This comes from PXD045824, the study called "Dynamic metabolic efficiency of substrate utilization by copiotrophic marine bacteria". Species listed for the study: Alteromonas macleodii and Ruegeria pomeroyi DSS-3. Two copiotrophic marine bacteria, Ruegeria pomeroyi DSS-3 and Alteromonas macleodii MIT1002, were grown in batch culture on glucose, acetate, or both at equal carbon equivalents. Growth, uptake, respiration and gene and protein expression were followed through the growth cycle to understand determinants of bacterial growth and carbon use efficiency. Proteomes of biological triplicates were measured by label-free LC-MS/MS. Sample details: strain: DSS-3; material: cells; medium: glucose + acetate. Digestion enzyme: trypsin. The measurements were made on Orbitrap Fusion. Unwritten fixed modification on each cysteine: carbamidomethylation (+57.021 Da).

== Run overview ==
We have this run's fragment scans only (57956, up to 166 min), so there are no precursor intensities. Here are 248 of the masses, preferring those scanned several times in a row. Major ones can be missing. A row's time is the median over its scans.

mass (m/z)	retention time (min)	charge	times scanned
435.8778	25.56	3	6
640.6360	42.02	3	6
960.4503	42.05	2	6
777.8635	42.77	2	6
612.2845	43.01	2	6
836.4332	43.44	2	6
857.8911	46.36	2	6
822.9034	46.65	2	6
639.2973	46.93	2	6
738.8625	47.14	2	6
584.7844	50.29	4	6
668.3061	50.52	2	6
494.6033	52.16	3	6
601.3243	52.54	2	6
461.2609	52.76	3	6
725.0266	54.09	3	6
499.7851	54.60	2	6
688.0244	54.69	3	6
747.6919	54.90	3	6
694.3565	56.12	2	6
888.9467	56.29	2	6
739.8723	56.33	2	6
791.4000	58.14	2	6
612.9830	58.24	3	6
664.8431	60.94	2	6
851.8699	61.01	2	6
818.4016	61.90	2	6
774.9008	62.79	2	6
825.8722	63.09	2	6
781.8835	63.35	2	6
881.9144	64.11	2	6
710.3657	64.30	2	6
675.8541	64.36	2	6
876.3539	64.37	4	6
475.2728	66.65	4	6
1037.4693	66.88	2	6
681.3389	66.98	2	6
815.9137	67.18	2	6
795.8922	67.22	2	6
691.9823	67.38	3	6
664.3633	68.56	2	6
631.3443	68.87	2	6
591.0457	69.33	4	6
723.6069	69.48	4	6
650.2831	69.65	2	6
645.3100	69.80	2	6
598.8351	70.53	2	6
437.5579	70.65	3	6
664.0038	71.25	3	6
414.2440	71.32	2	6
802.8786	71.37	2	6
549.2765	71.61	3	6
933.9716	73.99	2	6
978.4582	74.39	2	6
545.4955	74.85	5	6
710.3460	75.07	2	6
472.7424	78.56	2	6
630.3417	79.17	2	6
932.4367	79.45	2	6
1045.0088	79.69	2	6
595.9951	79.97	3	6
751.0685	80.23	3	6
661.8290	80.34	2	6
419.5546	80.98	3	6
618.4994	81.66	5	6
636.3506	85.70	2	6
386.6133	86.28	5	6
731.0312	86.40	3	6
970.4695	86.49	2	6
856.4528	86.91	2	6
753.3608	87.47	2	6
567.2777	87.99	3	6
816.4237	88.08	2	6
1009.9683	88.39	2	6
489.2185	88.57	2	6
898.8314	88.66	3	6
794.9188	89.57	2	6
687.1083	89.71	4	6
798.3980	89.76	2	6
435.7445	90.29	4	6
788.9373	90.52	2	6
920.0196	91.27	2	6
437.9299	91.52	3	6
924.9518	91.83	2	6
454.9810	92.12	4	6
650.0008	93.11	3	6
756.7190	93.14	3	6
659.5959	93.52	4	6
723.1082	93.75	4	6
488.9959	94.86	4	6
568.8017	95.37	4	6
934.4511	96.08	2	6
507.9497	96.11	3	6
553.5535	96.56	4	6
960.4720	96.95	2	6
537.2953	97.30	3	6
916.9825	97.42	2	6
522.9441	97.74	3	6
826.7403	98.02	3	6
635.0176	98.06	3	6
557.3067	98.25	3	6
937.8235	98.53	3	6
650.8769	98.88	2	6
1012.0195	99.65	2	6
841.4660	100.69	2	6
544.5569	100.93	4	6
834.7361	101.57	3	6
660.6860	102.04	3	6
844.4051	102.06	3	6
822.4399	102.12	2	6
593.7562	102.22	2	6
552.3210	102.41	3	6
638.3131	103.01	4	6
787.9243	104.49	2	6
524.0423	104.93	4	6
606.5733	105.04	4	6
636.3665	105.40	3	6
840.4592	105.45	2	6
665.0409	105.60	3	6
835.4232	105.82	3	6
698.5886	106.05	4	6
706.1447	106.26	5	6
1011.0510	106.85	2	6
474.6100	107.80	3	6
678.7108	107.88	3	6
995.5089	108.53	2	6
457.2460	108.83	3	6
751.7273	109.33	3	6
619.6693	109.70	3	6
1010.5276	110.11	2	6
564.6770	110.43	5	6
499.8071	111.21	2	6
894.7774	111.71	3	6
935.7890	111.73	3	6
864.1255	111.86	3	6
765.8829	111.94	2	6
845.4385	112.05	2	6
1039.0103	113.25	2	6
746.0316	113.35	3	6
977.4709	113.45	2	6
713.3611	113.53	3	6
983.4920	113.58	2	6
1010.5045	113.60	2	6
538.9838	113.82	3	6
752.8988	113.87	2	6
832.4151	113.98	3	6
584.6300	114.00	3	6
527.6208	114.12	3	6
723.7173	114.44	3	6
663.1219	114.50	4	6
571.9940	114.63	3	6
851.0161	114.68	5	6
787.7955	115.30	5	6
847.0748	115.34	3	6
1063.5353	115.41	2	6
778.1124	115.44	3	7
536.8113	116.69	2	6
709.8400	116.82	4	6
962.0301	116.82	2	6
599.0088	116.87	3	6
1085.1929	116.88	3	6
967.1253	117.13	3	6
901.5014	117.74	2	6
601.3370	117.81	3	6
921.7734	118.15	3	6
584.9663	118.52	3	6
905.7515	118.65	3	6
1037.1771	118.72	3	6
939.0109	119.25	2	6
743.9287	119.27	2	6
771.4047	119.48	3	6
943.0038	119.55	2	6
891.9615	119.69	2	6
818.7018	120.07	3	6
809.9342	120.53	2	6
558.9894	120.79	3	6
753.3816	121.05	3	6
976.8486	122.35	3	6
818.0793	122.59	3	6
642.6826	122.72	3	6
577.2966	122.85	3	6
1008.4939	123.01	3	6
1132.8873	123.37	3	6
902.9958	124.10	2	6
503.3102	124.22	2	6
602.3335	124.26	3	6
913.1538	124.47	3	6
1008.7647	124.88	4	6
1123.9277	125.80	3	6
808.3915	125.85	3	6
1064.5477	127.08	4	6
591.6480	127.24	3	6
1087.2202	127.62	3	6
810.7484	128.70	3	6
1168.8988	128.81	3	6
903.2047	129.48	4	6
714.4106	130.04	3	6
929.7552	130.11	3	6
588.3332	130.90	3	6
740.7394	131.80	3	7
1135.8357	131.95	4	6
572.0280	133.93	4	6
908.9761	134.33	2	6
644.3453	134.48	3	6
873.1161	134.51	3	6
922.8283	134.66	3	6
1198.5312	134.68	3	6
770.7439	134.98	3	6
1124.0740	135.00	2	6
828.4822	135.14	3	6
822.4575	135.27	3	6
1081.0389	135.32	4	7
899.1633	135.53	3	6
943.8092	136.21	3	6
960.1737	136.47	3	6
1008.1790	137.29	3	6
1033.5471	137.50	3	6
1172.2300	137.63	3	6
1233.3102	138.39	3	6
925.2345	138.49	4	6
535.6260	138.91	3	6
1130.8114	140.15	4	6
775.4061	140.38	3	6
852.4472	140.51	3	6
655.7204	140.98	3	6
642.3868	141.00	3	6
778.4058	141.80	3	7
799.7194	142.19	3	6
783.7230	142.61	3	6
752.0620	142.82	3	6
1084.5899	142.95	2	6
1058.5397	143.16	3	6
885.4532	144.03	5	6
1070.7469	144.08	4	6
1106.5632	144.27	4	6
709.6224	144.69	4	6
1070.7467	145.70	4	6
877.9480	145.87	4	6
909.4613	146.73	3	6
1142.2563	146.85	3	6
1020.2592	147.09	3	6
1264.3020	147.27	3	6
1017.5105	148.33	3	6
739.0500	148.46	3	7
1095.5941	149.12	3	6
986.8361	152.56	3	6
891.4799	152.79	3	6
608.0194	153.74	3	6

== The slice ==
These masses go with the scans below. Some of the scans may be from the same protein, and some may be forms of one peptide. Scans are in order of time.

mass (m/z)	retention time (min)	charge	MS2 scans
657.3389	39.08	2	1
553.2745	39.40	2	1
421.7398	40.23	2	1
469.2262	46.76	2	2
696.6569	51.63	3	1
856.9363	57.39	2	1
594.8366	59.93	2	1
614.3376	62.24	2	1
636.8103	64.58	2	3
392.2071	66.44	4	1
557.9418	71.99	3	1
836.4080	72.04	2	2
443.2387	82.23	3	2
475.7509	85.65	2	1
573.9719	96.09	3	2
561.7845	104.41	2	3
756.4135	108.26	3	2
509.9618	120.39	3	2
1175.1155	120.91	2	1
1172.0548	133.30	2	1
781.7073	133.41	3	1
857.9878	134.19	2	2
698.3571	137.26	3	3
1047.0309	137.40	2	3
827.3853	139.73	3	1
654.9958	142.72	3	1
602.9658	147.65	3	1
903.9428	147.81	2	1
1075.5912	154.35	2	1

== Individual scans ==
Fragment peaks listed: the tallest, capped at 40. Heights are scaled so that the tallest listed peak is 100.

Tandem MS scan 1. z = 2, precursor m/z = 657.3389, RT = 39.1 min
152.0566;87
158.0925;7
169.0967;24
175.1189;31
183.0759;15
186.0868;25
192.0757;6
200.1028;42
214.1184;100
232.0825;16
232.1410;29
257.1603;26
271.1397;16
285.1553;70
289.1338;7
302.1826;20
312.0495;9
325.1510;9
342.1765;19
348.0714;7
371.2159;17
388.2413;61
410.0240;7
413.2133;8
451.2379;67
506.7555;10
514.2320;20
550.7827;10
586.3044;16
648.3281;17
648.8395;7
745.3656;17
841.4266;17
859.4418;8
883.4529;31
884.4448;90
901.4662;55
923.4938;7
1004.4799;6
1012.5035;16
Leading candidate: AAAAQPGMIDRGR
P(correct): 0.99
Other possibilities: nothing close
Protein: Heme A synthase (ctaA, Q5LRS1)
Ions assigned: y1-NH3 158.0925, y1 175.1189, int AQ 200.1028, b3 214.1184, y2 232.1410, a4 257.1603, int AAQ 271.1397, b4 285.1553, int AAAQ 342.1765, y3-NH3 371.2159, y3 388.2413, b5 413.2133, y8 2+ 451.2379, y9-NH3 2+ 506.7555, int PGMID 514.2320, y10 2+ 550.7827, y11 2+ 586.3044, y8-H2O 883.4529, y8-NH3 884.4448, y8 901.4662, y9-NH3 1012.5035

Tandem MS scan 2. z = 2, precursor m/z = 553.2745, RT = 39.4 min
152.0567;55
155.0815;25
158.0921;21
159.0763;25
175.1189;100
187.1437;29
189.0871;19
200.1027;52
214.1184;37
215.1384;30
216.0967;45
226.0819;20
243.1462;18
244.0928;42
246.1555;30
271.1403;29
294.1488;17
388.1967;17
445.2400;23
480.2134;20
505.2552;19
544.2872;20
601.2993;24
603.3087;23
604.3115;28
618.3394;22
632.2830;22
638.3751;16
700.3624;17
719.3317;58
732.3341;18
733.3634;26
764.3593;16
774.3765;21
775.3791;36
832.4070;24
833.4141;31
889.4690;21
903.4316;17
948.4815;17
Leading candidate: SERDLMQAR
P(correct): 0.99
Other possibilities: nothing close
Protein: Heme A synthase (ctaA, Q5LRS1)
Ions assigned: y1-NH3 158.0921, y1 175.1189, a2 189.0871, y2 246.1555, y7 2+ 445.2400, y4 505.2552, b5 601.2993, y5 618.3394, b6 732.3341, y6 733.3634, y7 889.4690

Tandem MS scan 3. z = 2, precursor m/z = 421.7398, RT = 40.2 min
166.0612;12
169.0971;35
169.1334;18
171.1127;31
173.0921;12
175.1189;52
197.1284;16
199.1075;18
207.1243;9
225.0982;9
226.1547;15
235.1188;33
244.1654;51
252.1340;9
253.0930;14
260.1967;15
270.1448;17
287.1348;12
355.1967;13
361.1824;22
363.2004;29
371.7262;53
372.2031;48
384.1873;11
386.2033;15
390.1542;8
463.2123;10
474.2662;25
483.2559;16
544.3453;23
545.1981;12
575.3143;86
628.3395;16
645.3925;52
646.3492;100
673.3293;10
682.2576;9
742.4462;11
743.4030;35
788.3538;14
Leading candidate: VPATLADR
P(correct): 0.99
Other possibilities: nothing close
Protein: 3-methyl-2-oxobutanoate hydroxymethyltransferase (panB, Q5LWP5)
Ions assigned: int PA 169.0971, a2 169.1334, int AT 173.0921, y1 175.1189, b2 197.1284, int PAT-H2O 252.1340, int PAT 270.1448, y3 361.1824, y7-H2O 2+ 363.2004, y7 2+ 372.2031, y4 474.2662, y5 575.3143, y6-H2O 628.3395, y6 646.3492, y7 743.4030

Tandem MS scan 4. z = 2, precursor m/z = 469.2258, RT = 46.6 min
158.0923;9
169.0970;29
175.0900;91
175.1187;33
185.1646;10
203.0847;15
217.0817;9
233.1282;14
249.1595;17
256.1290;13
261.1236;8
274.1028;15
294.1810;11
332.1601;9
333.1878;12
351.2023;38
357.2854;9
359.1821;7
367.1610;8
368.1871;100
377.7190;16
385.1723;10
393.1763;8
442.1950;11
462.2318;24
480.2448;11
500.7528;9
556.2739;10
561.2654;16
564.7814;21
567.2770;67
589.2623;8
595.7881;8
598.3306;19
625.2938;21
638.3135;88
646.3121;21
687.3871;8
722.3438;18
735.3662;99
Leading candidate: AMPASEGFK
P(correct): 0.99
Other possibilities: nothing close
Protein: Methylcrotonyl-CoA carboxylase, beta subunit (mccB, Q5LPQ8)
Ions assigned: int PA 169.0970, a2 175.0900, b2 203.0847, int SE 217.0817, int PAS 256.1290, int SEG 274.1028, y2 294.1810, y3 351.2023, y7-H2O 2+ 359.1821, y7 2+ 368.1871, int PASE 385.1723, int PASEG 442.1950, y4-H2O 462.2318, y4 480.2448, y5 567.2770, int PASEGF 589.2623, y6 638.3135, y7 735.3662

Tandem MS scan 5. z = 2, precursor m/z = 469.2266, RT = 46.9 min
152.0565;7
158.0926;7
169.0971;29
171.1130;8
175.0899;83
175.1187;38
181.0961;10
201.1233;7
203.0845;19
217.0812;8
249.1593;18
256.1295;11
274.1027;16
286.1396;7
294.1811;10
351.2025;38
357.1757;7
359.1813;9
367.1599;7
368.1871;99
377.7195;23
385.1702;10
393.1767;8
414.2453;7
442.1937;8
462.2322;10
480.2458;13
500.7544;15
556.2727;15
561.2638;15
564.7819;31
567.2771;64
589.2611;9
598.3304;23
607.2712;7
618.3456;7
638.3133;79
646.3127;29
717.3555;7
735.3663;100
Same precursor as scan 4 and at about the same time. Shared peaks include that scan's b2, y2, y3, y4, y5, y6, y7 and y7 2+.
Leading candidate: AMPASEGFK
P(correct): 0.99
Other possibilities: nothing close
Protein: Methylcrotonyl-CoA carboxylase, beta subunit (mccB, Q5LPQ8)
Ions assigned: int PA 169.0971, a2 175.0899, b2 203.0845, int SE 217.0812, int PAS 256.1295, int SEG 274.1027, y2 294.1811, y3 351.2025, y7-H2O 2+ 359.1813, y7 2+ 368.1871, int PASE 385.1702, int PASEG 442.1937, y4-H2O 462.2322, y4 480.2458, y5 567.2771, int PASEGF 589.2611, y6 638.3133, y7-H2O 717.3555, y7 735.3663

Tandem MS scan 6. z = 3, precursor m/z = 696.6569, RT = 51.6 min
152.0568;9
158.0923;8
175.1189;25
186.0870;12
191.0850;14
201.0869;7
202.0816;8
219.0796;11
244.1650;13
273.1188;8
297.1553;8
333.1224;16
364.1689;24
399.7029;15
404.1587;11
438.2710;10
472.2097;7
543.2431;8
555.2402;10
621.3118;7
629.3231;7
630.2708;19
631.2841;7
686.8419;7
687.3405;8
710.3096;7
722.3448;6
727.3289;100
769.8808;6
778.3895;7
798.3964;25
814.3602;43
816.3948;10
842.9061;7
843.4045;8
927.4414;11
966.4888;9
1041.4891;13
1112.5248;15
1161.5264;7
Leading candidate: MSNAELSDKANLSPSACHR
P(correct): 0.99
Other possibilities: nothing close
Protein: Transcriptional regulator, AsnC family (SPO0223, Q5LX17)
Ions assigned: y1-NH3 158.0923, y1 175.1189, int NA 186.0870, a2 191.0850, int AE 201.0869, int SN 202.0816, b2 219.0796, int SNA 273.1188, b3 333.1224, y6 2+ 364.1689, b4 404.1587, y3 472.2097, y4 543.2431, y5 630.2708, y6-NH3 710.3096, y6 727.3289, y14 2+ 778.3895, y7 814.3602, y15 2+ 842.9061, y15 2+ M+1 843.4045, y8 927.4414, y9 1041.4891, y10 1112.5248, b11 1161.5264

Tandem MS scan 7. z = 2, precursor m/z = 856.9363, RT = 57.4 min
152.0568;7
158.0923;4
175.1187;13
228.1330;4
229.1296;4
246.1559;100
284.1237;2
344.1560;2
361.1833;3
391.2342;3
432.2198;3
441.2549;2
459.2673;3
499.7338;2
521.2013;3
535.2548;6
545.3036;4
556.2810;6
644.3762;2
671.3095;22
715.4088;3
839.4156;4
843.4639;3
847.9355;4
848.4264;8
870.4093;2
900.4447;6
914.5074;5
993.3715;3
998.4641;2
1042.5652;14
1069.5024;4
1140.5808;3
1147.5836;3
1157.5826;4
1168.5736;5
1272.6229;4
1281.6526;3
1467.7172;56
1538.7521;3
Leading candidate: VQGRDDQAQAVLADAR
P(correct): 0.99
Other possibilities: nothing close
Protein: 3-methyl-2-oxobutanoate hydroxymethyltransferase (panB, Q5LWP5)
Ions assigned: y1-NH3 158.0923, y1 175.1187, b2 228.1330, y2-NH3 229.1296, y2 246.1559, y3-NH3 344.1560, y3 361.1833, y4 432.2198, b4 441.2549, b9 2+ 499.7338, b10 2+ 535.2548, y5 545.3036, b5 556.2810, y6 644.3762, b6 671.3095, y7 715.4088, y8 843.4639, parent-H2O 2+ 847.9355, parent-NH3 2+ 848.4264, b8 870.4093, y9 914.5074, b9 998.4641, y10 1042.5652, b10 1069.5024, a11 1140.5808, y11 1157.5826, b11 1168.5736, y12 1272.6229, b12 1281.6526, b14 1467.7172, b15 1538.7521

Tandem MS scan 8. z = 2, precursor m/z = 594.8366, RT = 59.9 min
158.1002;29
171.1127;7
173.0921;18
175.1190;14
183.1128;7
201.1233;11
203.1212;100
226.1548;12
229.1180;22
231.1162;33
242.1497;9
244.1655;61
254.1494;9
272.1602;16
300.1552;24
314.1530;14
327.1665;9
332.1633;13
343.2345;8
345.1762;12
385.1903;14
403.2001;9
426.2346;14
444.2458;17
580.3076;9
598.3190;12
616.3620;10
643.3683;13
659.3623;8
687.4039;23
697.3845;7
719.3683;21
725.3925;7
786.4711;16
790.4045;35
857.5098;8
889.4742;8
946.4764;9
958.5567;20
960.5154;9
Leading candidate: MVTAVATTAVPK
P(correct): 0.99
Other possibilities: nothing close
Protein: Methylcrotonyl-CoA carboxylase, beta subunit (mccB, Q5LPQ8)
Ions assigned: int AV 171.1127, int TA 173.0921, int VT-H2O 183.1128, int VT 201.1233, a2 203.1212, y2-H2O 226.1548, b2 231.1162, int AVA 242.1497, y2 244.1655, int VTA-H2O 254.1494, int VTA 272.1602, b3-H2O 314.1530, b3 332.1633, y3 343.2345, int ATTA 345.1762, b4-H2O 385.1903, b4 403.2001, y6 616.3620, y7 687.4039, y8 786.4711, y9 857.5098, y10 958.5567
Likely interfering peptide: IDAVASAVASER (2+), giving y1 175.1190, b2 229.1180, b3 300.1552, y7 719.3683, y8 790.4045, y9 889.4742, y10 960.5154

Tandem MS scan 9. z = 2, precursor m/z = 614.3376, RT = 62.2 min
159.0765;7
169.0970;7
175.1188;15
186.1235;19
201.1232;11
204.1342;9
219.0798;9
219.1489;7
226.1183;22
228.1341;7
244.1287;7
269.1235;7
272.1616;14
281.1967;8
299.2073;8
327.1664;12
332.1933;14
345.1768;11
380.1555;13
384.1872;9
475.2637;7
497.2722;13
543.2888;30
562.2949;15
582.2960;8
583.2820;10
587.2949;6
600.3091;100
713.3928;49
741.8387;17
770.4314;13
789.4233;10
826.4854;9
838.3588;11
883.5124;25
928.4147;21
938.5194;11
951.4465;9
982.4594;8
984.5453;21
Leading candidate: GSVTGLIGPNGAGK
P(correct): 0.99
Other possibilities: nothing close
Protein: Branched-chain amino acid ABC transporter, ATP-binding protein (SPO1938, Q5LS32)
Ions assigned: int TG 159.0765, y2-H2O 186.1235, int VT 201.1232, y2 204.1342, b3-H2O 226.1183, b3 244.1287, int GPN 269.1235, int TGL 272.1616, b4-H2O 327.1664, y4 332.1933, b4 345.1768, b5-H2O 384.1872, b6-H2O 497.2722, y6 543.2888, y7-NH3 583.2820, y7 600.3091, y8 713.3928, y9 826.4854, y11 984.5453

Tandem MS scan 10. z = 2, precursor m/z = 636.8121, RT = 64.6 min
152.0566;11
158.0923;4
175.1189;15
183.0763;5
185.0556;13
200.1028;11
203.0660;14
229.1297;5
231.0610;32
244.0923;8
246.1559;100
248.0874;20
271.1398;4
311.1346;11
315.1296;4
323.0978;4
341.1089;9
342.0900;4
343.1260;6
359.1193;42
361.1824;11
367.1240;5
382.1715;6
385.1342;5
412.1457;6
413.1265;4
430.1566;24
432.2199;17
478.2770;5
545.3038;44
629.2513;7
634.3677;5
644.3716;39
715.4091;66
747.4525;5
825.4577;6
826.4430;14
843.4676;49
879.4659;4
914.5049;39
Against scan 7, this peptide measures about 440.25 Da lighter. The peaks in common include that scan's y2, y3, y4, y5, y6, y7, y8 and y9. Shifted by that mass: scan 7's b6 to 231.0610 (b2 here), b8 to 430.1566 (b4 here), b10 to 629.2513 (b6 here).
Leading candidate: DDQAQAVLADAR
P(correct): 0.99
Other possibilities: nothing close
Protein: 3-methyl-2-oxobutanoate hydroxymethyltransferase (panB, Q5LWP5)
Ions assigned: y1-NH3 158.0923, y1 175.1189, int QA 200.1028, a2 203.0660, y2-NH3 229.1297, b2 231.0610, int DQ 244.0923, y2 246.1559, int AQA 271.1398, int DQA 315.1296, b3-H2O 341.1089, b3-NH3 342.0900, b3 359.1193, y3 361.1824, b4-H2O 412.1457, b4-NH3 413.1265, b4 430.1566, y4 432.2199, y5 545.3038, b6 629.2513, y6 644.3716, y7 715.4091, y8-H2O 825.4577, y8-NH3 826.4430, y8 843.4676, y9 914.5049

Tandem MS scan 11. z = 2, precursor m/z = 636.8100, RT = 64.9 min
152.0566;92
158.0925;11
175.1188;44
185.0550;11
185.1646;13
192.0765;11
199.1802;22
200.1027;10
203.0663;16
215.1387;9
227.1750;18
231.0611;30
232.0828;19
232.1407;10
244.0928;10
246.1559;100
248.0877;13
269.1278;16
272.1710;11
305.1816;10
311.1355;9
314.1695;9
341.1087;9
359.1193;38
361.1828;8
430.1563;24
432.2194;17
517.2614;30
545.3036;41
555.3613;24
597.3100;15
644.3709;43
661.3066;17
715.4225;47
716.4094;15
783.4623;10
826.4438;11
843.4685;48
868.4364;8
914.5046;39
Same precursor as scan 10 and at about the same time. Recurring here: that scan's y1, y2, y3, y4, y5, y6, y8 and y9.
Leading candidate: DDQAQAVLADAR
P(correct): 0.99
Other possibilities: nothing close
Protein: 3-methyl-2-oxobutanoate hydroxymethyltransferase (panB, Q5LWP5)
Ions assigned: y1-NH3 158.0925, y1 175.1188, int QA 200.1027, a2 203.0663, b2 231.0611, int DQ 244.0928, y2 246.1559, b3-H2O 341.1087, b3 359.1193, y3 361.1828, b4 430.1563, y4 432.2194, y5 545.3036, y6 644.3709, y8-NH3 826.4438, y8 843.4685, y9 914.5046

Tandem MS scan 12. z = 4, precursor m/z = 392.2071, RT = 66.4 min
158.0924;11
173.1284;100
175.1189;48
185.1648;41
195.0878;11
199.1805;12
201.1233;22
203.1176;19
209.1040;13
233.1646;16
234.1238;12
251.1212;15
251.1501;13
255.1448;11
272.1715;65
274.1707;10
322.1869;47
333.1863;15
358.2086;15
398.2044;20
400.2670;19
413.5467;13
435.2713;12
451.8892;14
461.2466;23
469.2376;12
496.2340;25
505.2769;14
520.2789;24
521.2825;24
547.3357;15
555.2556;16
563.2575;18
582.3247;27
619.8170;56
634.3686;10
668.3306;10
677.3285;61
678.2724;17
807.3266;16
Leading candidate: LVDGSRFDEFKPR
P(correct): 0.99
Other possibilities: nothing close
Protein: Methylcrotonyl-CoA carboxylase, beta subunit (mccB, Q5LPQ8)
Ions assigned: y1-NH3 158.0924, y1 175.1189, a2 185.1648, y2-NH3 255.1448, y2 272.1715, y4 2+ 274.1707, y3 400.2670, y10 3+ 413.5467, y11 3+ 451.8892, y4 547.3357, y10 2+ 619.8170, y11-H2O 2+ 668.3306, y11 2+ 677.3285

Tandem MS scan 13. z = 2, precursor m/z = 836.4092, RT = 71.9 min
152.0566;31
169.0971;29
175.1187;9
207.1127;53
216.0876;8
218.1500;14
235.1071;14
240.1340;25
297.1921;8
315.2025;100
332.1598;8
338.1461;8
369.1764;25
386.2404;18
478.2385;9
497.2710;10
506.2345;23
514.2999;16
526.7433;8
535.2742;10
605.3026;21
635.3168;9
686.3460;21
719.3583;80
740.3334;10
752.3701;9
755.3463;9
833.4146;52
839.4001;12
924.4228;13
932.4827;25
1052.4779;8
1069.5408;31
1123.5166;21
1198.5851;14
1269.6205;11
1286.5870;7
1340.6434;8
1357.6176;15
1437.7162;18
Leading candidate: SFPAAEHVFGDQAPAK
P(correct): 0.99
Other possibilities: nothing close
Protein: 3-methyl-2-oxobutanoate hydroxymethyltransferase (panB, Q5LWP5)
Ions assigned: int PA 169.0971, a2 207.1127, y2 218.1500, b2 235.1071, int PAA 240.1340, y3-H2O 297.1921, y3 315.2025, b3 332.1598, int AEH 338.1461, int PAAE 369.1764, y4 386.2404, y5-NH3 497.2710, int PAAEH 506.2345, y5 514.2999, y10 2+ 535.2742, int PAAEHV 605.3026, y12 2+ 635.3168, y7 686.3460, y14 2+ 719.3583, b7 740.3334, y8 833.4146, b8 839.4001, y9 932.4827, y10 1069.5408, y11 1198.5851, y12 1269.6205, b12 1286.5870, b13 1357.6176, y14 1437.7162

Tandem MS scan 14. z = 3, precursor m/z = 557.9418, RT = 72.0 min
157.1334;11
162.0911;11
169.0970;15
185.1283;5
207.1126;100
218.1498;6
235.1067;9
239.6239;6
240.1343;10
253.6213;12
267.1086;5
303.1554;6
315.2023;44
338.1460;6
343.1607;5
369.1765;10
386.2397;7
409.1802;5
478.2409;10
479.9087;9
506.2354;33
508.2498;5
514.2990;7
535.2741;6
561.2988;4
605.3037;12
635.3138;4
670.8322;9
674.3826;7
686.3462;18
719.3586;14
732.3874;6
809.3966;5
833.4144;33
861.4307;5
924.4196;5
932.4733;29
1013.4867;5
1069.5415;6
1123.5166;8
The same neutral mass as scan 13, at another charge and at about the same time. The peaks in common include that scan's y4, y5, y7, y8, y10, y10 2+, y12 2+ and y14 2+.
Leading candidate: SFPAAEHVFGDQAPAK
P(correct): 0.99
Other possibilities: nothing close
Protein: 3-methyl-2-oxobutanoate hydroxymethyltransferase (panB, Q5LWP5)
Ions assigned: int PA 169.0970, a2 207.1126, y2 218.1498, b2 235.1067, int PAA 240.1343, int EH 267.1086, y3 315.2023, int AEH 338.1460, int PAAE 369.1765, y4 386.2397, int AAEH 409.1802, y14 3+ 479.9087, int PAAEH 506.2354, y5 514.2990, y10 2+ 535.2741, int PAAEHV 605.3037, y12 2+ 635.3138, y13 2+ 670.8322, y7 686.3462, y14 2+ 719.3586, y8 833.4144, y10 1069.5415

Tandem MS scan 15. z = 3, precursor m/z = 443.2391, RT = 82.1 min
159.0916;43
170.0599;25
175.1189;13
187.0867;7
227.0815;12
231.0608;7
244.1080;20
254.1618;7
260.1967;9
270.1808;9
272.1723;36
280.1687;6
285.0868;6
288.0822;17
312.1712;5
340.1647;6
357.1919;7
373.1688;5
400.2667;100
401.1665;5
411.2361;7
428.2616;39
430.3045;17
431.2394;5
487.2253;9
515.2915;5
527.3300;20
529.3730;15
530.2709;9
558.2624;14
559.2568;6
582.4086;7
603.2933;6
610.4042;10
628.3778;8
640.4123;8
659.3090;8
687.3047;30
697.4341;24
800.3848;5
Leading candidate: LWDDGIIDPRK
P(correct): 0.90
Other possibilities: nothing close
Protein: Methylcrotonyl-CoA carboxylase, beta subunit (mccB, Q5LPQ8)
Ions assigned: immonium W 159.0916, a2 272.1723, int DDG 288.0822, y3 400.2667, int DDGI 401.1665, y4 515.2915, y5 628.3778
Likely interfering peptide: TRDGGAEIVGLLK (3+), giving y2 260.1967, y4 430.3045, b5 487.2253, y5 529.3730, b6 558.2624, b7 687.3047, b8 800.3848

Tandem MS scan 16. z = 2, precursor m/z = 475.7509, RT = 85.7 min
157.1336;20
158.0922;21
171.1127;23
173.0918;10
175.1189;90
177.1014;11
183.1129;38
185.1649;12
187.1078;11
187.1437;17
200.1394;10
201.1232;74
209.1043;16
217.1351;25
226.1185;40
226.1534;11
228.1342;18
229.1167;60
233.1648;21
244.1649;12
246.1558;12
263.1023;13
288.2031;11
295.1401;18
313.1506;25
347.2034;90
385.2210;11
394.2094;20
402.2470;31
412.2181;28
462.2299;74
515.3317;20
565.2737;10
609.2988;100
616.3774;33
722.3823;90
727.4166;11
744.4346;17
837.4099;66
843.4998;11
Leading candidate: LDLFDTAR
P(correct): 0.99
Other possibilities: nothing close
Protein: Coproporphyrinogen-III oxidase (hemN, Q5LMN1)
Ions assigned: y1-NH3 158.0922, int TA 173.0918, y1 175.1189, a2 201.1232, b2 229.1167, y2 246.1558, int FD 263.1023, y3 347.2034, y4 462.2299, y5 609.2988, y6 722.3823, y7 837.4099
Likely interfering peptide: AVPQSVVQTINIR (3+), giving b2 171.1127, y2 288.2031, y3 402.2470, y4 515.3317, y5 616.3774, y6 744.4346, y7 843.4998

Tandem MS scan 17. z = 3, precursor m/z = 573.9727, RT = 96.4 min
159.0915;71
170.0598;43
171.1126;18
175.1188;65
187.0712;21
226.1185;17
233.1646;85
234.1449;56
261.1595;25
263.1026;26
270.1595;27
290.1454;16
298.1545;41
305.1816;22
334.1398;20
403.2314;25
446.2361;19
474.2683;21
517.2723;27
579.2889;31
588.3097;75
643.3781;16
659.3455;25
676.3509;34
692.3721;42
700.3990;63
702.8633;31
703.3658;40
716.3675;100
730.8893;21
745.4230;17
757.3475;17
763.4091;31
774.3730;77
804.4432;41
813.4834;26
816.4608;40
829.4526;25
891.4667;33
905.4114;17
Leading candidate: AAHLDALAQIGAAAEAAR
P(correct): 0.90
Other possibilities: nothing close
Protein: Methylcrotonyl-CoA carboxylase, beta subunit (mccB, Q5LPQ8)
Ions assigned: y1 175.1188, b6 2+ 290.1454, y4 446.2361, y5 517.2723, b6 579.2889, y6 588.3097, y7 659.3455, b7 692.3721, y8 716.3675, b8 763.4091, y9 829.4526, b9 891.4667

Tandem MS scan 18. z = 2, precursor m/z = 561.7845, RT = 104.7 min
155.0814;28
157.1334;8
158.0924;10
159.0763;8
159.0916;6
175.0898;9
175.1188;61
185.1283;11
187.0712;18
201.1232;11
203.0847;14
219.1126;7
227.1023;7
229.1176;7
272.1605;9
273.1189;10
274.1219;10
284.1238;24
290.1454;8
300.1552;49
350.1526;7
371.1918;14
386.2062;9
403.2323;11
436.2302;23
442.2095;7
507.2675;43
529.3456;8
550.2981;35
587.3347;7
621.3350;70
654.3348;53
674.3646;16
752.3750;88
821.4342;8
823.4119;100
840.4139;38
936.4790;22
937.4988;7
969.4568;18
Leading candidate: ADIAMAFLDR
P(correct): 0.99
Other possibilities: nothing close
Protein: DUF427 domain-containing protein (SPO2858, Q5LPJ0)
Ions assigned: int IA-CO 157.1334, y1-NH3 158.0924, a2 159.0763, int AM-CO 175.0898, y1 175.1188, int IA 185.1283, b2 187.0712, int DI-CO 201.1232, int AM 203.0847, int AF 219.1126, int DI 229.1176, a3 272.1605, y2-NH3 273.1189, int AMA 274.1219, y2 290.1454, b3 300.1552, int MAF 350.1526, b4 371.1918, y3-NH3 386.2062, y3 403.2323, y4 550.2981, y5 621.3350, y6 752.3750, y7 823.4119

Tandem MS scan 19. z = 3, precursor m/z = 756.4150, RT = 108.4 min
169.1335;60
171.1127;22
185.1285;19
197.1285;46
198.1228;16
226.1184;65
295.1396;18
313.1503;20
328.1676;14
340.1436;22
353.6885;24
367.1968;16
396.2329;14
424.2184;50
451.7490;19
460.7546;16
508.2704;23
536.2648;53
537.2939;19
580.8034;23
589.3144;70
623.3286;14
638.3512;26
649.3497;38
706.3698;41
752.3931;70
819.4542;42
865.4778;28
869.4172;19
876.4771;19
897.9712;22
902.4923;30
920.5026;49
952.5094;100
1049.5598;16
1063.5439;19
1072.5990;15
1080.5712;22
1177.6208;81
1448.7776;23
Leading candidate: GIPVMAHIGLTPQSINTLGGYK
P(correct): 0.99
Other possibilities: nothing close
Protein: 3-methyl-2-oxobutanoate hydroxymethyltransferase (panB, Q5LWP5)
Ions assigned: int PV-CO 169.1335, b2 171.1127, int PV 197.1285, int PQ-CO 198.1228, int PQ 226.1184, int PQS-H2O 295.1396, int PQS 313.1503, int PVM 328.1676, int MAH 340.1436, b7 2+ 353.6885, y3 367.1968, y4 424.2184, int PVMAH 536.2648, y11-NH3 2+ 580.8034, y11 2+ 589.3144, y6 638.3512, int PVMAHI 649.3497, b7 706.3698, y7 752.3931, b8 819.4542, y8 865.4778, b9 876.4771, y9 952.5094, y10-NH3 1063.5439, b11-H2O 1072.5990, y10 1080.5712, y11 1177.6208, y14 1448.7776

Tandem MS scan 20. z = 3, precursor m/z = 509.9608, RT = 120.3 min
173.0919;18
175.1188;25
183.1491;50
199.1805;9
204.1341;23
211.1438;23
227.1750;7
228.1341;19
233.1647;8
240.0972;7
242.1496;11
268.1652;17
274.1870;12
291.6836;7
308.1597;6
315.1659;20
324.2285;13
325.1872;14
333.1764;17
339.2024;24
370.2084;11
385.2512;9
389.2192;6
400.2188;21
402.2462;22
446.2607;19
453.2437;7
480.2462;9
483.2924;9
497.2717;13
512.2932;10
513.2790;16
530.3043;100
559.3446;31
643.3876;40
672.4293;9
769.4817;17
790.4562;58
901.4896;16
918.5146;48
Leading candidate: ATINPIQFIQQVR
P(correct): 0.99
Other possibilities: nothing close
Protein: Protein translocase subunit SecE (secE, Q5LMP6)
Ions assigned: b2 173.0919, y1 175.1188, int PI-CO 183.1491, int PI 211.1438, int IN 228.1341, int IQ 242.1496, b3-H2O 268.1652, y2 274.1870, int INP 325.1872, int PIQ 339.2024, int IQQ 370.2084, int IQF 389.2192, b4 400.2188, y3 402.2462, int NPIQ 453.2437, b5-NH3 480.2462, b5 497.2717, y4-H2O 512.2932, y4-NH3 513.2790, y4 530.3043, y5 643.3876, y6 790.4562, y7-NH3 901.4896, y7 918.5146
Likely interfering peptide: LGIQAFEPILIEGK (3+), giving y2 204.1341, y3 333.1764, y4 446.2607, b5 483.2924, y5 559.3446, y6 672.4293, y7 769.4817

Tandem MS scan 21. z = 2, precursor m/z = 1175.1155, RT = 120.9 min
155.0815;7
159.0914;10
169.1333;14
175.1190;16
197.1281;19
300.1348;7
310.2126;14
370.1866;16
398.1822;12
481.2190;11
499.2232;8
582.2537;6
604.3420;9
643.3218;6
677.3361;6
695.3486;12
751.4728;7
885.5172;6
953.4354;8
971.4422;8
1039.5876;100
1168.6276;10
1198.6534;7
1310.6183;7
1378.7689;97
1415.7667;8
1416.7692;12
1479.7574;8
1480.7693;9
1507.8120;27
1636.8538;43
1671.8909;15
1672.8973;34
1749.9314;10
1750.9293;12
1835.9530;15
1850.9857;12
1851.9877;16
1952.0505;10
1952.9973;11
Leading candidate: GPGWTTIEEPLEPGPALSALSAR
P(correct): 0.90
Other possibilities: nothing close
Protein: Bifunctional adenosylcobalamin biosynthesis protein (SPO0405, Q5LWD7)
Ions assigned: b2 155.0815, immonium W 159.0914, y1 175.1190, a4 370.1866, b4 398.1822, b5-H2O 481.2190, y6 604.3420, b7-H2O 695.3486, y9 885.5172, b9-H2O 953.4354, b9 971.4422, y11 1039.5876, y12 1168.6276, b12 1310.6183, y14 1378.7689, y15 1507.8120, y16 1636.8538, y17 1749.9314, y17 M+1 1750.9293, y18 1850.9857, y18 M+1 1851.9877, y19 1952.0505

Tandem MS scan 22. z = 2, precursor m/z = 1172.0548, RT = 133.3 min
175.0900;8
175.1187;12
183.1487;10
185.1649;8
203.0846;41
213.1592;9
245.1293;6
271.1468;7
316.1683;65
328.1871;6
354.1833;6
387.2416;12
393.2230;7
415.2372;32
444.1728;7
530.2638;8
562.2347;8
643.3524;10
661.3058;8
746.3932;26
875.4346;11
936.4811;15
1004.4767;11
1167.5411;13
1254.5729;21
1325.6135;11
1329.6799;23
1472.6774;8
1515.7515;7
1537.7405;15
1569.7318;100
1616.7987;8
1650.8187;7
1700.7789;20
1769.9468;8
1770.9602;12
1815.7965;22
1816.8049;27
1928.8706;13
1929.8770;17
Leading candidate: AMLVIDMPFASYEEGPAQAFR
P(correct): 0.90
Other possibilities: nothing close
Protein: 3-methyl-2-oxobutanoate hydroxymethyltransferase (panB, Q5LWP5)
Ions assigned: a2 175.0900, y1 175.1187, int LV-CO 185.1649, b2 203.0846, int LV 213.1592, int ML 245.1293, b3 316.1683, int VID 328.1871, a4 387.2416, y3 393.2230, b4 415.2372, b6 643.3524, y7 746.3932, y8 875.4346, y9 1004.4767, y10 1167.5411, y11 1254.5729, y12 1325.6135, y13 1472.6774, y14 1569.7318, y15 1700.7789, y16 1815.7965, y16 M+1 1816.8049, y17 1928.8706, y17 M+1 1929.8770

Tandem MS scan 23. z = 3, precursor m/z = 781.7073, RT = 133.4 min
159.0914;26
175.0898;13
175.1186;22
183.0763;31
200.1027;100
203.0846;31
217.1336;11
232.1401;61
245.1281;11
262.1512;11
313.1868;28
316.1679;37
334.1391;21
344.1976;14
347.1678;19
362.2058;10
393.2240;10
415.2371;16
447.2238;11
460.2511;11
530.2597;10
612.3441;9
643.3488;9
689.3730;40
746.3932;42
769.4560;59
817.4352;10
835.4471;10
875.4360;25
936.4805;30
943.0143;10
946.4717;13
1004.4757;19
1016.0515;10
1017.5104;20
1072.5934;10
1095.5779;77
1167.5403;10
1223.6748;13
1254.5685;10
The same neutral mass as scan 22, at another charge and at about the same time. The peaks in common include scan 22's b6, y1, y3, y7, y8, y9, y10 and y11.
Leading candidate: AMLVIDMPFASYEEGPAQAFR
P(correct): 0.99
Other possibilities: nothing close
Protein: 3-methyl-2-oxobutanoate hydroxymethyltransferase (panB, Q5LWP5)
Ions assigned: a2 175.0898, y1 175.1186, b2 203.0846, b3 316.1679, int MLV 344.1976, int QAF 347.1678, y3 393.2240, b4 415.2371, b6 643.3488, y6 689.3730, y7 746.3932, y8 875.4360, y9 1004.4757, y10 1167.5403, y11 1254.5685

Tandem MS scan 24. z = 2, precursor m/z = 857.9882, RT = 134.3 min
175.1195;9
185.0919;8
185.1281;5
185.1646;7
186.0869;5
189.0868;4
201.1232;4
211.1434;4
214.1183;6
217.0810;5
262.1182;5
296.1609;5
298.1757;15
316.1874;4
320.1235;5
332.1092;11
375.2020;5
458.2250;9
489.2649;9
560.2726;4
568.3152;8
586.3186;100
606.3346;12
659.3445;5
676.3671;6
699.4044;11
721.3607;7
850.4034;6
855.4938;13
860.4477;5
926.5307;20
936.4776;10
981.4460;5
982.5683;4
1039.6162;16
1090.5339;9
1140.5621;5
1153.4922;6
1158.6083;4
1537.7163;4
Leading candidate: TTLFNVIAGVLPPTSGK
P(correct): 0.90
Other possibilities: nothing close
Protein: Branched-chain amino acid ABC transporter, ATP-binding protein (SPO1938, Q5LS32)
Ions assigned: b2-H2O 185.0919, int IA 185.1281, int TS 189.0868, int LP 211.1434, int NV 214.1183, int FN 262.1182, int PPT 296.1609, b3-H2O 298.1757, b3 316.1874, int LFN 375.2020, y5 489.2649, b5-NH3 560.2726, y6-H2O 568.3152, y6 586.3186, b6-NH3 659.3445, b6 676.3671, y7 699.4044, y9 855.4938, y10 926.5307, y11 1039.6162

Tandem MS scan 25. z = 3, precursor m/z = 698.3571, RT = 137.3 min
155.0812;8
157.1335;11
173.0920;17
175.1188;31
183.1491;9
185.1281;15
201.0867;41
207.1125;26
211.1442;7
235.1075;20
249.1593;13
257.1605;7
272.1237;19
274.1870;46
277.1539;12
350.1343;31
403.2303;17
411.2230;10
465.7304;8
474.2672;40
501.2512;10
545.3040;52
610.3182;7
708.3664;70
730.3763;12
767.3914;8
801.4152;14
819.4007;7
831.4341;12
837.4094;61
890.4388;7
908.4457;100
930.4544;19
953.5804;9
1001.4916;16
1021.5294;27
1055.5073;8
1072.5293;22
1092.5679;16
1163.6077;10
Leading candidate: YADLGPLAEAAIAEYAAEVR
P(correct): 0.99
Other possibilities: nothing close
Protein: 3-methyl-2-oxobutanoate hydroxymethyltransferase (panB, Q5LWP5)
Ions assigned: int GP 155.0812, int LA-CO 157.1335, int AE-CO 173.0920, y1 175.1188, int PL-CO 183.1491, int LA 185.1281, int AE 201.0867, a2 207.1125, int PL 211.1442, b2 235.1075, y2-NH3 257.1605, int AEA 272.1237, y2 274.1870, b3 350.1343, y3 403.2303, int PLAE 411.2230, y4 474.2672, y5 545.3040, y6 708.3664, b7 730.3763, b8 801.4152, y7-H2O 819.4007, y7 837.4094, y8-H2O 890.4388, y8 908.4457, b9 930.4544, b10 1001.4916, y9 1021.5294, b11 1072.5293, y10 1092.5679, y11 1163.6077

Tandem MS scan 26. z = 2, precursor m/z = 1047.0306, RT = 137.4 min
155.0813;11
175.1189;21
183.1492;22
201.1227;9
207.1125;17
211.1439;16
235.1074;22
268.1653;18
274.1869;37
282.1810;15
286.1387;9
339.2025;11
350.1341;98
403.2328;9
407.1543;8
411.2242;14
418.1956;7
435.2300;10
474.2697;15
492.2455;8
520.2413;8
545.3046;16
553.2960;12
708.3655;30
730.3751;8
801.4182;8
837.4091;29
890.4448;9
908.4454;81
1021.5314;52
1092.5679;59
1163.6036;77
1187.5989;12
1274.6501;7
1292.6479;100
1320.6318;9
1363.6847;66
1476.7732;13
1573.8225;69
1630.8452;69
Same neutral mass as scan 25, at another charge and at about the same time. The peaks in common include scan 25's y4, y5, y6, y7, y8, y9, y10 and y11.
Leading candidate: YADLGPLAEAAIAEYAAEVR
P(correct): 0.99
Other possibilities: nothing close
Protein: 3-methyl-2-oxobutanoate hydroxymethyltransferase (panB, Q5LWP5)
Ions assigned: int GP 155.0813, y1 175.1189, int PL-CO 183.1492, a2 207.1125, int PL 211.1439, b2 235.1074, int LGP 268.1653, y2 274.1869, int PLA 282.1810, int DLG 286.1387, int GPLA 339.2025, b3 350.1341, y3 403.2328, int PLAE 411.2242, y4 474.2697, a5 492.2455, b5 520.2413, y5 545.3046, int PLAEAA 553.2960, y6 708.3655, b7 730.3751, b8 801.4182, y7 837.4091, y8-H2O 890.4448, y8 908.4454, y9 1021.5314, y10 1092.5679, y11 1163.6036, y12 1292.6479, y13 1363.6847, y14 1476.7732, y15 1573.8225, y16 1630.8452

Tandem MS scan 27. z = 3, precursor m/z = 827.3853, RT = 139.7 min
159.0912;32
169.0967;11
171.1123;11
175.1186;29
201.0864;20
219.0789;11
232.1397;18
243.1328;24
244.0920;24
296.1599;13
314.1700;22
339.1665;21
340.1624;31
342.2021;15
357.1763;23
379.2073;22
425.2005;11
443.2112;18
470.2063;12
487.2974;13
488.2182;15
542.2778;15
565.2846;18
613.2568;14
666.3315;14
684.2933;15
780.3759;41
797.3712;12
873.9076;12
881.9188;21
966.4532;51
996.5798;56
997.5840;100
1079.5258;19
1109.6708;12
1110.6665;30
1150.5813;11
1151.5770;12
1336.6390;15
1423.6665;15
Leading candidate: ENLMMVPGGQSGEALWNTWFGR
P(correct): 0.99
Other possibilities: nothing close
Protein: Branched-chain amino acid ABC transporter, ATP-binding protein (SPO1938, Q5LS32)
Ions assigned: immonium W 159.0912, y1 175.1186, int EA 201.0864, y2 232.1397, b2 244.0920, int EAL-H2O 296.1599, int EAL 314.1700, b3-H2O 339.1665, int PGGQ 340.1624, b3 357.1763, y3 379.2073, b4-H2O 470.2063, b4 488.2182, y4 565.2846, y5 666.3315, y6 780.3759, b7-H2O 797.3712, y16 2+ 881.9188, y7 966.4532, y8 1079.5258, y9 1150.5813, y9 M+1 1151.5770, y11 1336.6390, y12 1423.6665

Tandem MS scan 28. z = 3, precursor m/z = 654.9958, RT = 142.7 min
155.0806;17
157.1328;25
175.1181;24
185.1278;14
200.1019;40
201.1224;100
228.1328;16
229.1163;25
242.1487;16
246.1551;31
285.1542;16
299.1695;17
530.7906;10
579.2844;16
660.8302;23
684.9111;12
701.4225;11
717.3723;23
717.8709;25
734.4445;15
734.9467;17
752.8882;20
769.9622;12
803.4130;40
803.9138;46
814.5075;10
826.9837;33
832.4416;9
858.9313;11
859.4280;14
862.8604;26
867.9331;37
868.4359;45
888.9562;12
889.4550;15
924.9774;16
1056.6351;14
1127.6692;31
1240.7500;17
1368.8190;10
Leading candidate: DLETALMELSEELASRR
P(correct): 0.90
Other possibilities: nothing close
Protein: Glutathione-regulated potassium-efflux system protein (SPO1424, Q5LTJ0)
Ions assigned: y1 175.1181, a2 201.1224, b2 229.1163, y9 2+ 530.7906, y11 2+ 660.8302, y12 2+ 717.3723, y12 2+ M+1 717.8709, y13 2+ 752.8882, y14 2+ 803.4130, y14 2+ M+1 803.9138, y15-H2O 2+ 858.9313, y15-NH3 2+ 859.4280, y15 2+ 867.9331, y15 2+ M+1 868.4359
Likely interfering peptide: GAALNAVQIAELLGREVLK (3+), giving b3 200.1019, y6 701.4225, y7 814.5075, y9 1056.6351, y10 1127.6692, y11 1240.7500, y12 1368.8190

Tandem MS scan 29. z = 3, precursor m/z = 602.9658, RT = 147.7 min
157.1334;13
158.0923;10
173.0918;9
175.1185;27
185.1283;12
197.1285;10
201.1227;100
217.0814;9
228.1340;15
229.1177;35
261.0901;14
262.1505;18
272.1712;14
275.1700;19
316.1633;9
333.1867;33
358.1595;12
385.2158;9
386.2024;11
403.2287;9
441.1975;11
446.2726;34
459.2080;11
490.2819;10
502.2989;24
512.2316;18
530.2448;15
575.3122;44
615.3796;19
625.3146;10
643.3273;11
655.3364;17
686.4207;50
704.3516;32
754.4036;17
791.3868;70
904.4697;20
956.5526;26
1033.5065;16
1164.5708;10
Leading candidate: DLETALMELSEELASR
P(correct): 0.99
Other possibilities: nothing close
Protein: Glutathione-regulated potassium-efflux system protein (SPO1424, Q5LTJ0)
Ions assigned: int AL-CO 157.1334, y1-NH3 158.0923, int TA 173.0918, y1 175.1185, int AL 185.1283, a2 201.1227, int SE 217.0814, b2 229.1177, int ME 261.0901, y2 262.1505, y3-NH3 316.1633, y3 333.1867, b3 358.1595, b4-H2O 441.1975, y4 446.2726, b4 459.2080, b5-H2O 512.2316, b5 530.2448, y5 575.3122, b6-H2O 625.3146, b6 643.3273, y6 704.3516, y7 791.3868, y8 904.4697, y9 1033.5065
Likely interfering peptide: AAVQEGVVVGGGVALVQAGK (3+), giving y3 275.1700, y4 403.2287, y5 502.2989, y6 615.3796, b7 655.3364, y7 686.4207, b8 754.4036, y11 956.5526

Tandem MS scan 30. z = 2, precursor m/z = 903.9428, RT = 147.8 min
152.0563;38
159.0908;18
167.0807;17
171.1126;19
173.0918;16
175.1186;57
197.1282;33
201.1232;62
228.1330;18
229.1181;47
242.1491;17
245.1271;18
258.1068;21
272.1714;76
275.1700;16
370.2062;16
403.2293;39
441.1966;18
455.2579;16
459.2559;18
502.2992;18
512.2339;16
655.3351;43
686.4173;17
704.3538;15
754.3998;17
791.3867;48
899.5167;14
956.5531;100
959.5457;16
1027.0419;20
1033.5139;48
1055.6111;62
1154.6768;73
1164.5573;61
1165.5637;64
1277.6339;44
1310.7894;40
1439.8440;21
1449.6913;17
The same neutral mass as scan 29, at another charge and at about the same time. Shared peaks include that scan's b2, y1, y6, y7 and y9.
Leading candidate: DLETALMELSEELASR
P(correct): 0.90
Other possibilities: nothing close
Protein: Glutathione-regulated potassium-efflux system protein (SPO1424, Q5LTJ0)
Ions assigned: y1 175.1186, a2 201.1232, b2 229.1181, y2-NH3 245.1271, b4-H2O 441.1966, b5-H2O 512.2339, y6 704.3538, y7 791.3867, y9 1033.5139, y10 1164.5573, y10 M+1 1165.5637, y11 1277.6339

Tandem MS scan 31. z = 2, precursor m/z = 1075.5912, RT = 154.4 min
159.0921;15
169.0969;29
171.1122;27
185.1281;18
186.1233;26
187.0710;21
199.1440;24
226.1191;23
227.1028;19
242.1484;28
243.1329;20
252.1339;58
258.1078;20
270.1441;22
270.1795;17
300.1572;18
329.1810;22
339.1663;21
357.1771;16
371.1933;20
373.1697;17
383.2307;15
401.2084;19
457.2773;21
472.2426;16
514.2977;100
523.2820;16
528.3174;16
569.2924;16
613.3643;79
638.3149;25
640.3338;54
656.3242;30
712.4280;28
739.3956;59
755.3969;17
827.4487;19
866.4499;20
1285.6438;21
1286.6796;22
Leading candidate: unidentified

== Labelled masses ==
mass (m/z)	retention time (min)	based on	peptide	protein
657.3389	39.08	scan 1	AAAAQPGMIDRGR	ctaA
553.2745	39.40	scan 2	SERDLMQAR	ctaA
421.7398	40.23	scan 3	VPATLADR	panB
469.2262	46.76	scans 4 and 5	AMPASEGFK	mccB
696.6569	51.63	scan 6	MSNAELSDKANLSPSACHR	Transcriptional regulator, AsnC family (Q5LX17)
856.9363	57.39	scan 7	VQGRDDQAQAVLADAR	panB
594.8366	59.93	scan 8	MVTAVATTAVPK	mccB
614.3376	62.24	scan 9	GSVTGLIGPNGAGK	Branched-chain amino acid ABC transporter, ATP-binding protein (Q5LS32)
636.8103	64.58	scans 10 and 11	DDQAQAVLADAR	panB
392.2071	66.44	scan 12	LVDGSRFDEFKPR	mccB
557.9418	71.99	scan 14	SFPAAEHVFGDQAPAK	panB
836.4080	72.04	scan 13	SFPAAEHVFGDQAPAK	panB
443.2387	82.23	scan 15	LWDDGIIDPRK	mccB
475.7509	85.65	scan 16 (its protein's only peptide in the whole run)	LDLFDTAR	hemN (rests on one peptide)
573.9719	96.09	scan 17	AAHLDALAQIGAAAEAAR	mccB
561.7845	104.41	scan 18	ADIAMAFLDR	DUF427 domain-containing protein (Q5LPJ0)
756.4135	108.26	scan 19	GIPVMAHIGLTPQSINTLGGYK	panB
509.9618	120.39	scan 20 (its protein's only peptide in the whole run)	ATINPIQFIQQVR	secE (rests on one peptide)
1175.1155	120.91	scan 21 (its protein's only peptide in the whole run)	GPGWTTIEEPLEPGPALSALSAR	Bifunctional adenosylcobalamin biosynthesis protein (Q5LWD7) (rests on one peptide)
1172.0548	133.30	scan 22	AMLVIDMPFASYEEGPAQAFR	panB
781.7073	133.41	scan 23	AMLVIDMPFASYEEGPAQAFR	panB
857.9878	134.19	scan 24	TTLFNVIAGVLPPTSGK	Branched-chain amino acid ABC transporter, ATP-binding protein (Q5LS32)
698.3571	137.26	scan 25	YADLGPLAEAAIAEYAAEVR	panB
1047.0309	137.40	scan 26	YADLGPLAEAAIAEYAAEVR	panB
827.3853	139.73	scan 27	ENLMMVPGGQSGEALWNTWFGR	Branched-chain amino acid ABC transporter, ATP-binding protein (Q5LS32)
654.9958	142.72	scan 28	DLETALMELSEELASRR	Glutathione-regulated potassium-efflux system protein (Q5LTJ0)
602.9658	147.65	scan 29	DLETALMELSEELASR	Glutathione-regulated potassium-efflux system protein (Q5LTJ0)
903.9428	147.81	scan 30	DLETALMELSEELASR	Glutathione-regulated potassium-efflux system protein (Q5LTJ0)
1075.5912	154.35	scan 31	unknown	-

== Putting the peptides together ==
- Scans 1 and 2: 2 peptides of Heme A synthase (ctaA, Q5LRS1). These scans cover residues 17-29 and 211-219 of its 380 residues.
- Scans 3, 7, 10, 11, 13, 14, 19, 22, 23, 25 and 26: 7 peptides of 3-methyl-2-oxobutanoate hydroxymethyltransferase (panB, Q5LWP5). These scans cover residues 83-103, 136-173, 188-195, 238-257 and 260-275 of its 279 residues.
- Scans 4, 5, 8, 12, 15 and 17: 5 peptides of Methylcrotonyl-CoA carboxylase, beta subunit (mccB, Q5LPQ8). These scans cover residues 7-15, 19-36, 309-321, 396-407 and 497-507 of its 534 residues.
- Scans 9, 24 and 27: 3 peptides of Branched-chain amino acid ABC transporter, ATP-binding protein (SPO1938, Q5LS32). These scans cover residues 61-91 and 129-150 of its 296 residues.
- Scans 28, 29 and 30: 2 peptides of Glutathione-regulated potassium-efflux system protein (SPO1424, Q5LTJ0). These scans cover residues 608-624 of its 626 residues.